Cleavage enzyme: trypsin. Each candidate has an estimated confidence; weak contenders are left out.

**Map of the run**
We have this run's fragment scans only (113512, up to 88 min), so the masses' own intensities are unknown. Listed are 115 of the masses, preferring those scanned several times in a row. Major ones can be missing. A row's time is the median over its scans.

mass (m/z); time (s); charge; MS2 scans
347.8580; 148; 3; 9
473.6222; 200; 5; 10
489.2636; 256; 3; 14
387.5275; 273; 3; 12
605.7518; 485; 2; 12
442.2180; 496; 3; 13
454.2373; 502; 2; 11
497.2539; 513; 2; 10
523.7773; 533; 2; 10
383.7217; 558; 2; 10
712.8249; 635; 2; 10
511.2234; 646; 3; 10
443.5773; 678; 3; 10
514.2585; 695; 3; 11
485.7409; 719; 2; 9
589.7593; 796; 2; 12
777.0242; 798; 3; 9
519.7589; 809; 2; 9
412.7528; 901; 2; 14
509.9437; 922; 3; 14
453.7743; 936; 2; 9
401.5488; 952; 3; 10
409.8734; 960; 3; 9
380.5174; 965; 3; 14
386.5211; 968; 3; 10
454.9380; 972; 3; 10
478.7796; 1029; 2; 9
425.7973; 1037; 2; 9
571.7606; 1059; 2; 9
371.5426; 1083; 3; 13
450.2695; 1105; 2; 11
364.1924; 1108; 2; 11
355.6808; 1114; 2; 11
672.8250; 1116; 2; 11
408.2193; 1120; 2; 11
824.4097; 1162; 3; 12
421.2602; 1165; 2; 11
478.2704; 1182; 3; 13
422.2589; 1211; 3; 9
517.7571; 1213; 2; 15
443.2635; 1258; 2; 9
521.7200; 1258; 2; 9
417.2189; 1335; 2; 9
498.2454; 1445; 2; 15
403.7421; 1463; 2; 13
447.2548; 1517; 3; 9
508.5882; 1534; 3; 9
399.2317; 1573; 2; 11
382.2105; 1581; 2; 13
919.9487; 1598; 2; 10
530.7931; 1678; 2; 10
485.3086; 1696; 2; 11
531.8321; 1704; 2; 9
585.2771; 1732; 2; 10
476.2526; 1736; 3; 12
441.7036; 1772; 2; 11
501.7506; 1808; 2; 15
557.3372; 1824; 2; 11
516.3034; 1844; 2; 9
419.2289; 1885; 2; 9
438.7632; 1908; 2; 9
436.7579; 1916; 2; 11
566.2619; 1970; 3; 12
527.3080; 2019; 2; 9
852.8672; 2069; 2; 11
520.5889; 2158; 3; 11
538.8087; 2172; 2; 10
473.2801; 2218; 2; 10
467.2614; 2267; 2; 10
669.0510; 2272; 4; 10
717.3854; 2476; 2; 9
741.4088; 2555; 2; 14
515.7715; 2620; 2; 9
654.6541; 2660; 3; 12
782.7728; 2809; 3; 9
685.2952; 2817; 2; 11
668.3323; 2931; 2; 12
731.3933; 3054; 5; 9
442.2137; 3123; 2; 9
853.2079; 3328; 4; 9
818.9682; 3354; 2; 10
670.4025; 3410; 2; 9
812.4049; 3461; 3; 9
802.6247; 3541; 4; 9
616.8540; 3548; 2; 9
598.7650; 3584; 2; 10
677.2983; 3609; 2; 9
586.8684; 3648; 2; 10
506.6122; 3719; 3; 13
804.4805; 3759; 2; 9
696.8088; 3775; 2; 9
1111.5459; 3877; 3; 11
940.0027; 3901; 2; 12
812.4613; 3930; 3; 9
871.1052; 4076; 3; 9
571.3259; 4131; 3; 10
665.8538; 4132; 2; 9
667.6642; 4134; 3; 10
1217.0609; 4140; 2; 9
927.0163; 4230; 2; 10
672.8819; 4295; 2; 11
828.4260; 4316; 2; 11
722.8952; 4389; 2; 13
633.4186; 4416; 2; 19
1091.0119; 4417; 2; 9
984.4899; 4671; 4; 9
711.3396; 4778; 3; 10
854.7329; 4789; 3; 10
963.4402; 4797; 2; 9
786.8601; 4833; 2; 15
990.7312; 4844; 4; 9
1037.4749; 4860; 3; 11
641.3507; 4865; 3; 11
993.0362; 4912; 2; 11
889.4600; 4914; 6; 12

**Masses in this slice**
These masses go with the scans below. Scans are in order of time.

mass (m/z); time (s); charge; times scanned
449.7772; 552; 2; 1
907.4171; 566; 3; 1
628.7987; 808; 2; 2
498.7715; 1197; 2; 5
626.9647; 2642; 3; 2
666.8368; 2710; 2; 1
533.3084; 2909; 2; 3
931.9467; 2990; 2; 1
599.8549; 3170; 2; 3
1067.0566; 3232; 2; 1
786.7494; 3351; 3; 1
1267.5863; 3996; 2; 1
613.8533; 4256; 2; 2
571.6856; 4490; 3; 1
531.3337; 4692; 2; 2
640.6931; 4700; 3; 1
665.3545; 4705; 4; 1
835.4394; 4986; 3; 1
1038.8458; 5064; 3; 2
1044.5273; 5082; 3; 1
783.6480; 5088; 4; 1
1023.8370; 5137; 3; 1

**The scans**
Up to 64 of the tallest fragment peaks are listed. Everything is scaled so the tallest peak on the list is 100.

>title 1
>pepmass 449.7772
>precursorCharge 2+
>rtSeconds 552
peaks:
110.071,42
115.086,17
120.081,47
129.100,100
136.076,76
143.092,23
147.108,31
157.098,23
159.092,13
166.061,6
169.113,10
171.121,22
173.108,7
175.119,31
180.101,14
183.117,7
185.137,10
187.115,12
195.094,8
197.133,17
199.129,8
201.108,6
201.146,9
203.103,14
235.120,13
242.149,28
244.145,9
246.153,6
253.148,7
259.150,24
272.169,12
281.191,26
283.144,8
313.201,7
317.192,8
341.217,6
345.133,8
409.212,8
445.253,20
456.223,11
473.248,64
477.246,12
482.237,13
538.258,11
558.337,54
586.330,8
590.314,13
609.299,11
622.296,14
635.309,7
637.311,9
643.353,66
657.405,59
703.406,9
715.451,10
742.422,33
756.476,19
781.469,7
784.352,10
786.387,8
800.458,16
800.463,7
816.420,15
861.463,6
Ion assignments:
175.119: y1 +R
246.153: y2 +A
317.192: y3 +A
445.253: y4 +Q
558.337: y5 +L
657.405: y6 +V
756.476: y7 +V
242.149: b3 +AAV
341.217: b4 +V
115.086: a2
Call: AAVVLQAAR [confident]

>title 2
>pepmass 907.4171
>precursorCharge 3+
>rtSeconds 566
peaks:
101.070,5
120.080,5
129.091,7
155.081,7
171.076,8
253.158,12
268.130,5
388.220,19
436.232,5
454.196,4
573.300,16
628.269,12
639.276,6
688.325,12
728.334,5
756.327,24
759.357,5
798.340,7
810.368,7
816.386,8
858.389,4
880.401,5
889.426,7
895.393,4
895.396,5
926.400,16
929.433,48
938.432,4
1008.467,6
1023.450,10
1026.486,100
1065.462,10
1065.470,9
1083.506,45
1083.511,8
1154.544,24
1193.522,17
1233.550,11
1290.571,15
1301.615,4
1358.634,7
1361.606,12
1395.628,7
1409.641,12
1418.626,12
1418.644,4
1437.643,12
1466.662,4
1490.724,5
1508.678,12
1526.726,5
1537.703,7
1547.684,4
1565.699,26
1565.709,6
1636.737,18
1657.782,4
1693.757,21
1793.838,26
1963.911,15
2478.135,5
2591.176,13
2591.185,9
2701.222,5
Ion assignments: -
Call: no peptide assigned

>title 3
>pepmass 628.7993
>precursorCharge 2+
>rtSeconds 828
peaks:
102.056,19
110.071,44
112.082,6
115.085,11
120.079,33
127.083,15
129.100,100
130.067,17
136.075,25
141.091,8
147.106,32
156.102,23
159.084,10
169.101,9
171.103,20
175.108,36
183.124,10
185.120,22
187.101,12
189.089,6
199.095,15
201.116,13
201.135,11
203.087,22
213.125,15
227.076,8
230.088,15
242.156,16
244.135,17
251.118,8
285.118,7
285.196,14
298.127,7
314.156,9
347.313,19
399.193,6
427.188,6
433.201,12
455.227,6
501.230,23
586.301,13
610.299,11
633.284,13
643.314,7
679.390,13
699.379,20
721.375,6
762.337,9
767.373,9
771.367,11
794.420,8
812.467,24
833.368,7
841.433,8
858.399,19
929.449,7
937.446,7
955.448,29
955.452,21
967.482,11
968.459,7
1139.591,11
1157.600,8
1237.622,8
Ion assignments:
285.118: y2 +HE
455.227: y4 +GI
643.314: y6 +ST
771.367: y8 +GA
858.399: y9 +S
955.448: y10 +P
203.087: b2 +AM
937.446: y10-H2O
102.056: E immonium
110.071: H immonium
Call: AMVPSGASTGIHE [fairly confident]

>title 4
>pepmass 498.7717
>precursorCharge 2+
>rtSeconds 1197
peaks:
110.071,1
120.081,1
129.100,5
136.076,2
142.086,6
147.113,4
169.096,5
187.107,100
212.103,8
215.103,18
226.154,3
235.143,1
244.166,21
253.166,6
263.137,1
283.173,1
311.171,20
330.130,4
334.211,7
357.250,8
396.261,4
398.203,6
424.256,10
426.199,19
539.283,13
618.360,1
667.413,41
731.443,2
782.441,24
Ion assignments:
147.113: y1 +K
244.166: y2 +P
357.250: y3 +L
667.413: y6 +PNV
334.211: y6++
782.441: y7 +D
215.103: b2 +DV
330.130: b3 +D
226.154: y2-H2O
187.107: a2
212.103: internal-PN
311.171: internal-PNV
424.256: internal-PNVL
426.199: internal-VDPN
Call: DVDPNVLPK [confident]

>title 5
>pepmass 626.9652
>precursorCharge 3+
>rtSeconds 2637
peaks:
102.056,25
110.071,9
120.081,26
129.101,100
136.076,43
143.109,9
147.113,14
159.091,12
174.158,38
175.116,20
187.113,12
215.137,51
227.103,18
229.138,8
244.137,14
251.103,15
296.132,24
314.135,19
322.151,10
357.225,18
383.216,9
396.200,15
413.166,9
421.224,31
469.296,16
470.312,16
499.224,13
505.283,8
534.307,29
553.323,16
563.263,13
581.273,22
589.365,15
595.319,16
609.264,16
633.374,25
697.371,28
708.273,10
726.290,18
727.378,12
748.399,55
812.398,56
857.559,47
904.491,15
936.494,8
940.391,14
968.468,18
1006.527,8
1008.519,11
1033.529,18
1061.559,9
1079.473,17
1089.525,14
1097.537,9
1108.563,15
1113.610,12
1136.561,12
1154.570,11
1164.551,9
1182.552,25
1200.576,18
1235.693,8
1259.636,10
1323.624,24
Ion assignments:
175.116: y1 +R
322.151: y2 +M(+15.99)
421.224: y3 +V
534.307: y4 +L
697.371: y5 +Y
812.398: y6 +D
1097.537: y9 +EGV
1323.624: y11 +PE
357.225: y3-CH4SO
470.312: y4-CH4SO
633.374: y5-CH4SO
748.399: y6-CH4SO
904.491: y8-CH4SO
1033.529: y9-CH4SO
102.056: a1
215.137: a2
314.135: internal-PSE
413.166: internal-PEEG
136.076: Y immonium
Call: ELPSEPEEGVDYLVM(+15.99)R [confident]

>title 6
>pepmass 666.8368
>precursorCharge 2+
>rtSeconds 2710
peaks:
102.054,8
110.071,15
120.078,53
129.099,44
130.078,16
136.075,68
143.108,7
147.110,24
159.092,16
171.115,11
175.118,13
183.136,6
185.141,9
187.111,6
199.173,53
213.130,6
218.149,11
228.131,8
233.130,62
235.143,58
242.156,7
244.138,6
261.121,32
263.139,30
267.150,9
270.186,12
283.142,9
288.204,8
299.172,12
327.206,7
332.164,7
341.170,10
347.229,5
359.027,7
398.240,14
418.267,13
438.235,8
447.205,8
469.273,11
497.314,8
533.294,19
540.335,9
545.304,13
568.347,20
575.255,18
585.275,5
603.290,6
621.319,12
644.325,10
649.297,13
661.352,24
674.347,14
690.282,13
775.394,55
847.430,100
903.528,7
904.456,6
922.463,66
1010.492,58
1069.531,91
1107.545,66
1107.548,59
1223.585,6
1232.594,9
Ion assignments:
175.118: y1 +R
288.204: y2 +L
545.304: y4 +QE
674.347: y5 +E
775.394: y6 +T
922.463: y7 +F
1069.531: y8 +F
1232.594: y9 +Y
263.139: b2 +VY
904.456: y7-H2O
235.143: a2
102.054: E immonium
136.075: Y immonium
Call: VYFFTEQELR with an M+1 precursor [confident]

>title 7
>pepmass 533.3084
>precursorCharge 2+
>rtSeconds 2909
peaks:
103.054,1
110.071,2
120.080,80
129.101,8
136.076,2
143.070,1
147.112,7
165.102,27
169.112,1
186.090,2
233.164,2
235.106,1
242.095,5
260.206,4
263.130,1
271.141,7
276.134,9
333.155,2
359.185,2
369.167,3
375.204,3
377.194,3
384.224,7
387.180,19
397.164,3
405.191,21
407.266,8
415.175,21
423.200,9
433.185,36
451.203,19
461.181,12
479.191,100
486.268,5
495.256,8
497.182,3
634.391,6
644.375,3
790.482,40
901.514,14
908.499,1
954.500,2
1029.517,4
Ion assignments:
147.112: y1 +K
407.266: y3 +FI
634.391: y5 +NL
790.482: y7 +GV
276.134: b2 +FQ
333.155: b3 +G
129.101: y1-H2O
901.514: y8-NH3
271.141: internal-GVN
375.204: internal-NLF
384.224: internal-GVNL
120.080: F immonium
Call: FQGVNLFIK [leaning]

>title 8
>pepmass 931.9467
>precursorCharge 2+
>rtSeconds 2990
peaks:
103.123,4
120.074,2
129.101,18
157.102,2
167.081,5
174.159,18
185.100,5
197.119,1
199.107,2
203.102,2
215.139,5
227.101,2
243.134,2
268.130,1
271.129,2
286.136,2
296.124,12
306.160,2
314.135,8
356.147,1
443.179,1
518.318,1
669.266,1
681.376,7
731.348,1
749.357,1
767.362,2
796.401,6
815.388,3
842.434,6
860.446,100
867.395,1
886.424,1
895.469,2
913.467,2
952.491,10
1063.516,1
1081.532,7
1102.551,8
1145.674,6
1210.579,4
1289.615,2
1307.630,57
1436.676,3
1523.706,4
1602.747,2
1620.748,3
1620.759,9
Relative to scan 5, this peptide measures about 15.99 Da lighter. Shifted by that mass: that scan's y2 to 306.160, y4 to 518.318, y5 to 681.376, y6 to 796.401, y9 to 1081.532.
Ion assignments:
306.160: y2 +MR
518.318: y4 +LV
681.376: y5 +Y
796.401: y6 +D
895.469: y7 +V
952.491: y8 +G
1081.532: y9 +E
1210.579: y10 +E
1307.630: y11 +P
1436.676: y12 +E
1523.706: y13 +S
1620.759: y14 +P
243.134: b2 +EL
1063.516: y9-H2O
1289.615: y11-H2O
1602.747: y14-H2O
215.139: a2
296.124: internal-PSE-H2O
314.135: internal-PSE
356.147: internal-EPE
443.179: internal-SEPE
Call: ELPSEPEEGVDYLVMR [confident]

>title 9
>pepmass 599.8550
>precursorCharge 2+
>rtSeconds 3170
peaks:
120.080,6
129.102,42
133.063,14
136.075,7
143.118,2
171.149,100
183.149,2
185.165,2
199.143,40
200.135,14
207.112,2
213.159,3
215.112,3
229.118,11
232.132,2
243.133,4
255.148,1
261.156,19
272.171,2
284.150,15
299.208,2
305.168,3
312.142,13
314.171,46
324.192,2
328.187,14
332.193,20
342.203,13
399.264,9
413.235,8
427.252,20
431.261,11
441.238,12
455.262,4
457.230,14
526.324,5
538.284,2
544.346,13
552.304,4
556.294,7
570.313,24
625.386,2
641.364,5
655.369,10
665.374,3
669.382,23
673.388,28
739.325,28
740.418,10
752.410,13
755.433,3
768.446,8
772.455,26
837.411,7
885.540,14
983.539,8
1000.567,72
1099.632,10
Ion assignments:
261.156: y2 +KN
332.193: y3 +A
431.261: y4 +V
544.346: y5 +L
673.388: y6 +E
772.455: y7 +V
885.540: y8 +L
1000.567: y9 +D
1099.632: y10 +V
199.143: b2 +VV
314.171: b3 +D
427.252: b4 +L
526.324: b5 +V
655.369: b6 +E
768.446: b7 +L
755.433: y7-NH3
983.539: y9-NH3
171.149: a2
185.165: internal-LV-CO
213.159: internal-LV
229.118: internal-DL
243.133: internal-EL
299.208: internal-VAK
324.192: internal-LVE-H2O
328.187: internal-VDL
342.203: internal-LVE
457.230: internal-DLVE
Call: VVDLVELVAKN [confident]

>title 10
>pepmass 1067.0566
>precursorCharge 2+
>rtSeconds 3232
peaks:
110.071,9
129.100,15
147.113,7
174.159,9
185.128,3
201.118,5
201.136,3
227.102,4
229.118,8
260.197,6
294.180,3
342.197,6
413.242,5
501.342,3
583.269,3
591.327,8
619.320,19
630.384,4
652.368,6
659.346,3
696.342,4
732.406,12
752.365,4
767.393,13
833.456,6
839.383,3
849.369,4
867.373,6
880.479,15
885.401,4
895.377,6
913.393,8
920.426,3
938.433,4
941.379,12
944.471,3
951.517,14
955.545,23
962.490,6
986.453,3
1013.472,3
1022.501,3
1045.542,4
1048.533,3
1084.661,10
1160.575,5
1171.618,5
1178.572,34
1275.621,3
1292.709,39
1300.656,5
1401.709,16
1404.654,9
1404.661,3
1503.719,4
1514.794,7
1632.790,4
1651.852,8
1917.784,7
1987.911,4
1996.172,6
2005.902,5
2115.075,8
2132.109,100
Ion assignments:
147.113: y1 +K
260.197: y2 +I
501.342: y4 +QI
630.384: y5 +E
955.545: y8 +PEV
1171.618: y10 +TD
1300.656: y11 +E
1401.709: y12 +T
1514.794: y13 +L
1651.852: y14 +H
619.320: b6
732.406: b7 +L
833.456: b8 +T
962.490: b9 +E
1178.572: b11 +TD
1275.621: b12 +P
1404.661: b13 +E
1503.719: b14 +V
752.365: b14++
1632.790: b15 +E
944.471: b9-H2O
1045.542: b10-H2O
1160.575: b11-H2O
591.327: a6
583.269: internal-PEVEQ
110.071: H immonium
Call: (-17.03)-QLVSAHLTETDPEVEQIIK [confident]

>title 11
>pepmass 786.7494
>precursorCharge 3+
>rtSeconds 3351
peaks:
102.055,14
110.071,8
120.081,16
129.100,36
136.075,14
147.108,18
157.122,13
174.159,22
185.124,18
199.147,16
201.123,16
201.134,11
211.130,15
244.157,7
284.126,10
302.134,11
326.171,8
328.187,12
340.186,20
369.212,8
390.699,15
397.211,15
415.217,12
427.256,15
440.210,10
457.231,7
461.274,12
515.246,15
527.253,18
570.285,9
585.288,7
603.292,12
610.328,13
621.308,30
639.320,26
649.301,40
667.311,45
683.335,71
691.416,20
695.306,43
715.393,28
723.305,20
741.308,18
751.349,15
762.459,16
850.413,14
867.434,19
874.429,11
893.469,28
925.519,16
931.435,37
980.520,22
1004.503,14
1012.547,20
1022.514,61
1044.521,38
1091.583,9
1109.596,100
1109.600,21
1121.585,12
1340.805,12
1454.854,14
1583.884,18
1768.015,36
Ion assignments:
691.416: y6
762.459: y7 +A
925.519: y8 +Y
1012.547: y9 +S
1109.600: y10 +P
515.246: b5
683.335: b7 +PA
893.469: b9 +PL
1022.514: b10 +E
1121.585: b11 +V
1091.583: y10-H2O
610.328: y11-H2O++
1004.503: b10-H2O
340.186: internal-PLE
102.055: E immonium
120.081: F immonium
136.075: Y immonium
Call: TPSQTPAPLEVQPSYAFGQVLK [fairly confident]

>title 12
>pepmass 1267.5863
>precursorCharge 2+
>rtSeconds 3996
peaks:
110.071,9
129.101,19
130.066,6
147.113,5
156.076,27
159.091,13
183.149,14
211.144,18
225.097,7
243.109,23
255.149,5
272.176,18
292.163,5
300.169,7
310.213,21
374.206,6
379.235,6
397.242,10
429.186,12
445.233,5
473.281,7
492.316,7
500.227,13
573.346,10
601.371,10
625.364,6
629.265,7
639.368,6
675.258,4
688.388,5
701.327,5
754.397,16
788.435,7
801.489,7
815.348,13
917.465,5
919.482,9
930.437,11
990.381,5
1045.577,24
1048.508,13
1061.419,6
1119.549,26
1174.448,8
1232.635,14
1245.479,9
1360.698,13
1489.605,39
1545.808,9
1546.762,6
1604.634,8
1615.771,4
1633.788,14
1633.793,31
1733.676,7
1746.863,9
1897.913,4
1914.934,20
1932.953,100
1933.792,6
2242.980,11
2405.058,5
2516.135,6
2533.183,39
Ion assignments:
156.076: y1 +H
243.109: y2 +S
429.186: y3 +W
500.227: y4 +A
629.265: y5 +E
815.348: y6 +W
1174.448: y9 +EDD
1245.479: y10 +A
1489.605: y12 +PF
1604.634: y13 +D
1733.676: y14 +E
1933.792: y16 +SI
2242.980: y19 +PIV
292.163: b2 +KY
601.371: b5 +PIV
801.489: b7 +SI
1360.698: b12
225.097: y2-H2O
310.213: internal-PIV
374.206: internal-YPI
397.242: internal-PIVS
639.368: internal-PIVSIE
675.258: internal-PFAEDD
110.071: H immonium
159.091: W immonium
Call: KYPIVSIEDPFAEDDWEAWSH [confident]

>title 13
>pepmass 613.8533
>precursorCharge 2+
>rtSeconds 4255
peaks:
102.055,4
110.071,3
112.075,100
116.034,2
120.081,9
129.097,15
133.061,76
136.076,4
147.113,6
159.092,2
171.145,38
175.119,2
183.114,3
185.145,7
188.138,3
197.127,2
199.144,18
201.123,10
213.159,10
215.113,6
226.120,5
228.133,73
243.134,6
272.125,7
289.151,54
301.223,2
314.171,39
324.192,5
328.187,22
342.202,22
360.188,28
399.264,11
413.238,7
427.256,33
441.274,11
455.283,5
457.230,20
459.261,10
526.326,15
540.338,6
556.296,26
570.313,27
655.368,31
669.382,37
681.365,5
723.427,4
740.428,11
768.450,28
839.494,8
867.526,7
Relative to scan 9, this peptide measures about 28.00 Da heavier. The peaks in common include that scan's b2, b3, b4, b5, b6 and b7. Moved by the same mass: that scan's y2 to 289.151, y3 to 360.188, y4 to 459.261.
Ion assignments:
133.061: y1 +N
289.151: y2 +K(+27.99)
360.188: y3 +A
459.261: y4 +V
199.144: b2 +VV
314.171: b3 +D
427.256: b4 +L
526.326: b5 +V
655.368: b6 +E
768.450: b7 +L
867.526: b8 +V
116.034: y1-NH3
272.125: y2-NH3
324.192: internal-LVE-H2O
328.187: internal-VDL
342.202: internal-LVE
413.238: internal-ELVA
441.274: internal-VELV
457.230: internal-DLVE
102.055: E immonium
Call: VVDLVELVAK(+27.99)N [fairly confident]

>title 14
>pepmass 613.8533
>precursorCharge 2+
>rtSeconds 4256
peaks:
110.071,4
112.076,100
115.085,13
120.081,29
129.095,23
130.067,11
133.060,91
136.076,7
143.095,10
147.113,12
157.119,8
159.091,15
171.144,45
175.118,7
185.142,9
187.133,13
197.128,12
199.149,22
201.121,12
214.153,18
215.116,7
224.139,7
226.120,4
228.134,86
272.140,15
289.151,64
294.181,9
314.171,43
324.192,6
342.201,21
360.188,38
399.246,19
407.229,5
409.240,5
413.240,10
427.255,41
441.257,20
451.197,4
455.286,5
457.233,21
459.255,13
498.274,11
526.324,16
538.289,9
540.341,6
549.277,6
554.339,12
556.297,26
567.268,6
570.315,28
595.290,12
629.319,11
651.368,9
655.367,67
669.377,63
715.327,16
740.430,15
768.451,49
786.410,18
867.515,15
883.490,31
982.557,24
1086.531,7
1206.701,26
The same precursor as scan 13 and at about the same time. The peaks in common include scan 13's b5, b6, b7, b8, y1, y2, y3 and y4.
Ion assignments:
133.060: y1 +N
289.151: y2 +K(+27.99)
360.188: y3 +A
459.255: y4 +V
314.171: b3 +VVD
427.255: b4 +L
526.324: b5 +V
655.367: b6 +E
768.451: b7 +L
867.515: b8 +V
409.240: b4-H2O
324.192: internal-LVE-H2O
342.201: internal-LVE
413.240: internal-ELVA
455.286: internal-LVEL
457.233: internal-DLVE
Call: VVDLVELVAK(+27.99)N [fairly confident]

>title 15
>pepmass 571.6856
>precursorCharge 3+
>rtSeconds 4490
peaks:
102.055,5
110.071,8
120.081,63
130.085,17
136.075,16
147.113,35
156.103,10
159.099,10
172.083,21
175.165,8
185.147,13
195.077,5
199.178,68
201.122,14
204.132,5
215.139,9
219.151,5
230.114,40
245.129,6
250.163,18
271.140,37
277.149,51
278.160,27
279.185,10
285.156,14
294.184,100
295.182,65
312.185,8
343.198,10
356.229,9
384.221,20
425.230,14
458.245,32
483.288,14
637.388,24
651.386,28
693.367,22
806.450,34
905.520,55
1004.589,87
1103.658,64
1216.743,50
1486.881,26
Ion assignments:
147.113: y1 +K
204.132: y2 +G
693.367: y6
806.450: y7 +L
905.520: y8 +V
1004.589: y9 +V
1103.658: y10 +V
1216.743: y11 +L
1486.881: y14 +GNV
130.085: y1-NH3
199.178: a2
271.140: internal-GNV
285.156: internal-LGN
384.221: internal-LGNV
120.081: F immonium
Call: LLGNVLVVVLARN(+0.98)FGK [fairly confident]

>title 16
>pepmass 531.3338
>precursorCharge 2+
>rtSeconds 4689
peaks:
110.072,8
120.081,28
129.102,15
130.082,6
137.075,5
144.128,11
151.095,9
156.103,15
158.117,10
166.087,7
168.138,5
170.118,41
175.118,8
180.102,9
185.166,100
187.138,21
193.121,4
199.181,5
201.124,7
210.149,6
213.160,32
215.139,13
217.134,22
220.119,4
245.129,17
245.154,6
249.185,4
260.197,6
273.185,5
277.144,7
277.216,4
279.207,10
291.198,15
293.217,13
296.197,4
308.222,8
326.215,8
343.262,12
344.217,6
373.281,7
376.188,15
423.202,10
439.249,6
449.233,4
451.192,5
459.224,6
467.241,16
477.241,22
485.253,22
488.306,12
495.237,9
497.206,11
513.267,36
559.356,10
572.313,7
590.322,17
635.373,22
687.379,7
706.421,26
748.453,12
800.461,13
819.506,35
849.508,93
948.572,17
Ion assignments:
260.197: y2 +IK
373.281: y3 +L
488.306: y4 +D
635.373: y5 +F
748.453: y6 +L
849.508: y7 +T
948.572: y8 +V
213.160: b2 +IV
129.102: y1-H2O
296.197: b3-H2O
185.166: a2
376.188: internal-LFD
120.081: F immonium
Call: IVTLFDLIK [confident]

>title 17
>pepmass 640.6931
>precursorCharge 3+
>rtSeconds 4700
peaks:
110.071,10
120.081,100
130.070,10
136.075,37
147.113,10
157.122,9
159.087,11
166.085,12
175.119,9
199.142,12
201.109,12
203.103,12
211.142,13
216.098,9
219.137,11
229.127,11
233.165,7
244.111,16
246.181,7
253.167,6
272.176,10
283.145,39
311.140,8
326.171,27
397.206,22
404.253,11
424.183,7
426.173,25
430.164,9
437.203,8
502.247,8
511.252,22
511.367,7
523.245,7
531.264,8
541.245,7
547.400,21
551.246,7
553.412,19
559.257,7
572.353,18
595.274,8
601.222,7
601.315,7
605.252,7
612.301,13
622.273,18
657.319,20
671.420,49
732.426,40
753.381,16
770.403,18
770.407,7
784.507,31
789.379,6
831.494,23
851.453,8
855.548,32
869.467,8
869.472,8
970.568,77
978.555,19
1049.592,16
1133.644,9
Ion assignments:
147.113: y1 +K
404.253: y4 +GSI
732.426: y7 +SQI
831.494: y8 +V
978.555: y9 +F
1049.592: y10 +A
657.319: b6
770.403: b7 +I
869.472: b8 +V
511.252: b5-NH3
753.381: b7-NH3
851.453: b8-H2O
120.081: F immonium
Call: QVSNVEIVAFVSQIGSIK with an M+2 precursor [fairly confident]

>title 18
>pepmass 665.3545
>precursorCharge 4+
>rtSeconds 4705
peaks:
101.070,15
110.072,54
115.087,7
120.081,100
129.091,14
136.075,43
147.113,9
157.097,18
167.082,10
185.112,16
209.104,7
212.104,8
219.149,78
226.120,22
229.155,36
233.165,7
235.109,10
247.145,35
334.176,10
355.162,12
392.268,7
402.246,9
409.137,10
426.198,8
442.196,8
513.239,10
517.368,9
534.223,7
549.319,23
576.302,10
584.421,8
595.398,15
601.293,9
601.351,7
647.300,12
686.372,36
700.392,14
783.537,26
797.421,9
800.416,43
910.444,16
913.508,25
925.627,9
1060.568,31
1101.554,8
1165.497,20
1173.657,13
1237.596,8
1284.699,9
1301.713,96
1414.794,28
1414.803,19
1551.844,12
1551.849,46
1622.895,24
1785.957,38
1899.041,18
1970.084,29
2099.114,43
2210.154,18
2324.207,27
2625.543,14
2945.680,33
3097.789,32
Ion assignments:
402.246: y3 +INR
549.319: y4 +F
686.372: y5 +H
800.416: y6 +N
913.508: y7 +I
1060.568: y8 +F
1173.657: y9 +I
1301.713: y11 +GA
1414.794: y12 +I
1551.849: y13 +H
1622.895: y14 +A
1785.957: y15 +Y
1899.041: y16 +I
1970.084: y17 +A
2099.114: y18 +E
2324.207: y20 +PQ
247.145: b2 +VF
334.176: b3 +S
1284.699: y11-NH3
2210.154: y19-NH3
219.149: a2
209.104: internal-AH
226.120: internal-PQ
235.109: internal-FS
355.162: internal-PQE
426.198: internal-PQEA
442.196: internal-SPQE
101.070: Q immonium
110.072: H immonium
120.081: F immonium
136.075: Y immonium
Call: VFSPQEAIYAHIGAIFINHFINR with an M+1 precursor [fairly confident]

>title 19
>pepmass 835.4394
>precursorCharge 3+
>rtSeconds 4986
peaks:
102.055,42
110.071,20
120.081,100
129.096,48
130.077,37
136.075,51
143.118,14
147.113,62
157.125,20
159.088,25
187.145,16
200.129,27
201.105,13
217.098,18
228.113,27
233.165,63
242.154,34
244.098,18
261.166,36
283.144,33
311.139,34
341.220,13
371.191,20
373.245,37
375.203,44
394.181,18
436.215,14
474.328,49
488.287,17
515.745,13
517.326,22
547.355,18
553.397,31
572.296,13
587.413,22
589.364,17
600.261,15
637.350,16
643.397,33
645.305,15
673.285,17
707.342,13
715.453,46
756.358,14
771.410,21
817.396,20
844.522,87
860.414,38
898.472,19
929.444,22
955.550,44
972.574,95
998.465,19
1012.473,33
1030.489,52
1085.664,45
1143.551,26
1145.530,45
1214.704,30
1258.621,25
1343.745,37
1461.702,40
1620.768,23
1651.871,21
Ion assignments:
147.113: y1 +K
187.145: y3++ +LL
474.328: y4 +T
587.413: y5 +I
844.522: y7 +EQ
972.574: y8 +Q
1085.664: y9 +L
1214.704: y10 +E
1343.745: y11 +E
375.203: b3 +FIN
488.287: b4 +I
860.414: b7 +DQE
955.550: y8-NH3
929.444: b8-H2O
1030.489: b9-H2O
233.165: a2
341.220: internal-INI
371.191: internal-ELQ
102.055: E immonium
120.081: F immonium
Call: FINIDQESTIEELQEQITLLK [confident]

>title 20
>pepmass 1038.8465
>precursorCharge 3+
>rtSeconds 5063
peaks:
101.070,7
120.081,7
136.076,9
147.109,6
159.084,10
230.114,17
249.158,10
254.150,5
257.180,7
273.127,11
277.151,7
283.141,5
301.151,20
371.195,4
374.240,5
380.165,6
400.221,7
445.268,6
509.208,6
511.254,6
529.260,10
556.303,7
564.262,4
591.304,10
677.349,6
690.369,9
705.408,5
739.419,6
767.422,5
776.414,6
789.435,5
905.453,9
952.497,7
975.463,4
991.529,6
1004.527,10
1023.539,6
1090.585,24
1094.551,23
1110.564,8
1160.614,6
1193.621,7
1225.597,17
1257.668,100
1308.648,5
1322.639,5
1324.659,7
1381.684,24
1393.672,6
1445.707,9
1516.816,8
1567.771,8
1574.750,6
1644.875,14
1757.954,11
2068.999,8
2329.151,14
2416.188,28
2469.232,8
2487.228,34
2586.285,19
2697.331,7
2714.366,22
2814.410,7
Ion assignments:
374.240: y3 +NLK
739.419: y6 +FFA
1094.551: y9 +PEE
1193.621: y10 +V
1308.648: y11 +D
1445.707: y12 +H
1574.750: y13 +E
2068.999: y18
2329.151: y20 +FL
2416.188: y21 +S
2487.228: y22 +A
2586.285: y23 +V
2814.410: y25 +VE
230.114: b3 +SAA
301.151: b4 +A
400.221: b5 +V
529.260: b6 +E
2469.232: y22-H2O
2697.331: y24-H2O
283.141: b4-H2O
511.254: b6-H2O
371.195: internal-AAVE
120.081: F immonium
Call: SAAAVEVASFLNGN(-17.03)IIEHDVPEEFFANLK [tentative]; else SAAAVEVASFLN(-17.03)GNIIEHDVPEEFFANLK [doubtful]
The doubt is over which residue is modified.

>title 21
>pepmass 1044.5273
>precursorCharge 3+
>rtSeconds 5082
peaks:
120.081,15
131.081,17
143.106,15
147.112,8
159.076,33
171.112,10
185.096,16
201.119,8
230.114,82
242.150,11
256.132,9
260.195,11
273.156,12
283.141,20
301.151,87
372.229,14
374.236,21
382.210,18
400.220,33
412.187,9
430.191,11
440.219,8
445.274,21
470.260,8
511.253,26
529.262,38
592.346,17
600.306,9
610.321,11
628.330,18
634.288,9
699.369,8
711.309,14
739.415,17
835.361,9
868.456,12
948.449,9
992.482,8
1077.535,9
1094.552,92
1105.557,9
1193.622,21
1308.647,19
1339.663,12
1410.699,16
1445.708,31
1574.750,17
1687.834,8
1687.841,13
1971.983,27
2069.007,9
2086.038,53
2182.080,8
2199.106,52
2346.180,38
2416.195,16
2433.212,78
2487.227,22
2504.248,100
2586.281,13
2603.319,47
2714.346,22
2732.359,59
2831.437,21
Ion assignments:
147.112: y1 +K
260.195: y2 +L
374.236: y3 +N
445.274: y4 +A
592.346: y5 +F
739.415: y6 +F
868.456: y7 +E
1094.552: y9 +PE
1193.622: y10 +V
1308.647: y11 +D
1445.708: y12 +H
1574.750: y13 +E
1687.834: y14 +I
1971.983: y17 +GNI
2086.038: y18 +N
2199.106: y19 +L
2346.180: y20 +F
2433.212: y21 +S
2504.248: y22 +A
2603.319: y23 +V
2732.359: y24 +E
2831.437: y25 +V
159.076: b2 +SA
230.114: b3 +A
301.151: b4 +A
400.220: b5 +V
529.262: b6 +E
628.330: b7 +V
699.369: b8 +A
1077.535: y9-NH3
2069.007: y18-NH3
2182.080: y19-NH3
2416.195: y21-NH3
2487.227: y22-NH3
2586.281: y23-NH3
2714.346: y24-H2O
283.141: b4-H2O
382.210: b5-H2O
511.253: b6-H2O
610.321: b7-H2O
131.081: a2
273.156: a4
171.112: internal-AV
242.150: internal-AAV
470.260: internal-NIIE
120.081: F immonium
Call: SAAAVEVASFLNGNIIEHDVPEEFFANLK [confident]

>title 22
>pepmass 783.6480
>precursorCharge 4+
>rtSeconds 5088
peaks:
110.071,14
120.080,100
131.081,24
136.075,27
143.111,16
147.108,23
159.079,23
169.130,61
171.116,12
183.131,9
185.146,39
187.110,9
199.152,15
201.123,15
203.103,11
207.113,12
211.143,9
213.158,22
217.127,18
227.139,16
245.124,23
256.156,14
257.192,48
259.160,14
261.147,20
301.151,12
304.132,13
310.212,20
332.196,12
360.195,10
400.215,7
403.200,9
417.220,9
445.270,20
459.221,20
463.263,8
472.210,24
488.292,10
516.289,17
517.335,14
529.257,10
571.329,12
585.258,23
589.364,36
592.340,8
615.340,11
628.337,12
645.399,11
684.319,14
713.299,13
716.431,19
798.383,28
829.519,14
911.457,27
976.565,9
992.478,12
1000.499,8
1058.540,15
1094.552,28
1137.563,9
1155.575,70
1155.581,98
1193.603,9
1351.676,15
Same neutral mass as scan 21, in a different charge state and at about the same time. Recurring here: that scan's b4, b5, b6, b7, y4, y5, y9 and y10.
Ion assignments:
445.270: y4
592.340: y5 +F
1094.552: y9
1193.603: y10 +V
911.457: y24+++
159.079: b2 +SA
301.151: b4 +AA
400.215: b5 +V
529.257: b6 +E
628.337: b7 +V
131.081: a2
110.071: H immonium
120.080: F immonium
Call: SAAAVEVASFLNGNIIEHDVPEEFFANLK [fairly confident]

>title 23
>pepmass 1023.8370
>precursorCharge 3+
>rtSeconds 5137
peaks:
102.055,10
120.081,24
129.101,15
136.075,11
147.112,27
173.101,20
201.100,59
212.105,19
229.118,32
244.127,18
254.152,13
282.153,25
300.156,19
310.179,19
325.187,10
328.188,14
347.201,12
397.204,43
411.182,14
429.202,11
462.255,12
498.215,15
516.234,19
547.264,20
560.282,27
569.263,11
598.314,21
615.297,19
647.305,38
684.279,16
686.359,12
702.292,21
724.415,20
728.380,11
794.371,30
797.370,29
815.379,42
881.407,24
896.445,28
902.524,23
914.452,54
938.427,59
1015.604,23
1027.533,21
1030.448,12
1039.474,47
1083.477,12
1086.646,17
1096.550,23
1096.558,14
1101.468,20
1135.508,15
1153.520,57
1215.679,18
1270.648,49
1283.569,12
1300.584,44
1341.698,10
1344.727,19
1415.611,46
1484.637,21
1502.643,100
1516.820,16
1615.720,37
Ion assignments:
147.112: y1 +K
310.179: y2 +Y
397.204: y3 +S
560.282: y4 +Y
647.305: y5 +S
794.371: y6 +F
881.407: y7 +S
938.427: y8 +G
1039.474: y9 +T
1153.520: y10 +N
1300.584: y11 +F
1415.611: y12 +D
1502.643: y13 +S
1615.720: y14 +L
300.156: b3 +EAV
429.202: b4 +E
516.234: b5 +S
702.292: b7 +AD
815.379: b8 +L
914.452: b9 +V
1027.533: b10 +L
1270.648: b13 +SVG
1341.698: b14 +A
129.101: y1-H2O
1135.508: y10-H2O
1283.569: y11-NH3
1484.637: y13-H2O
411.182: b4-H2O
498.215: b5-H2O
569.263: b6-H2O
684.279: b7-H2O
797.370: b8-H2O
896.445: b9-H2O
1096.550: b11-H2O
102.055: a1
229.118: internal-VE
328.188: internal-DLV
120.081: F immonium
136.075: Y immonium
Call: EAVESADLVLSVGALLSDFNTGSFSYSYK [confident]

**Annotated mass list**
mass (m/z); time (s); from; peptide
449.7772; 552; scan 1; AAVVLQAAR
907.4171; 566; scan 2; unassigned
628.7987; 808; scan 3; AMVPSGASTGIHE
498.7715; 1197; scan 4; DVDPNVLPK
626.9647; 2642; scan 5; ELPSEPEEGVDYLVM(+15.99)R
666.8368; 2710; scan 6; VYFFTEQELR with an M+1 precursor
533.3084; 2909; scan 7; FQGVNLFIK (uncertain)
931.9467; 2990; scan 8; ELPSEPEEGVDYLVMR
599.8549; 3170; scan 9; VVDLVELVAKN
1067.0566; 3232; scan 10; (-17.03)-QLVSAHLTETDPEVEQIIK
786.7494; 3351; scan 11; TPSQTPAPLEVQPSYAFGQVLK
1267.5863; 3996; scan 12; KYPIVSIEDPFAEDDWEAWSH
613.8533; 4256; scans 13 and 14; VVDLVELVAK(+27.99)N
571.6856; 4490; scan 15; LLGNVLVVVLARN(+0.98)FGK
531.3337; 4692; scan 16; IVTLFDLIK
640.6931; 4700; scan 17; QVSNVEIVAFVSQIGSIK with an M+2 precursor
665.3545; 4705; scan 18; VFSPQEAIYAHIGAIFINHFINR with an M+1 precursor
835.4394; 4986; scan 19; FINIDQESTIEELQEQITLLK
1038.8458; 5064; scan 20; SAAAVEVASFLNGN(-17.03)IIEHDVPEEFFANLK (only a guess)
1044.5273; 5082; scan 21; SAAAVEVASFLNGNIIEHDVPEEFFANLK
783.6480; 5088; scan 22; SAAAVEVASFLNGNIIEHDVPEEFFANLK
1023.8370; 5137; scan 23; EAVESADLVLSVGALLSDFNTGSFSYSYK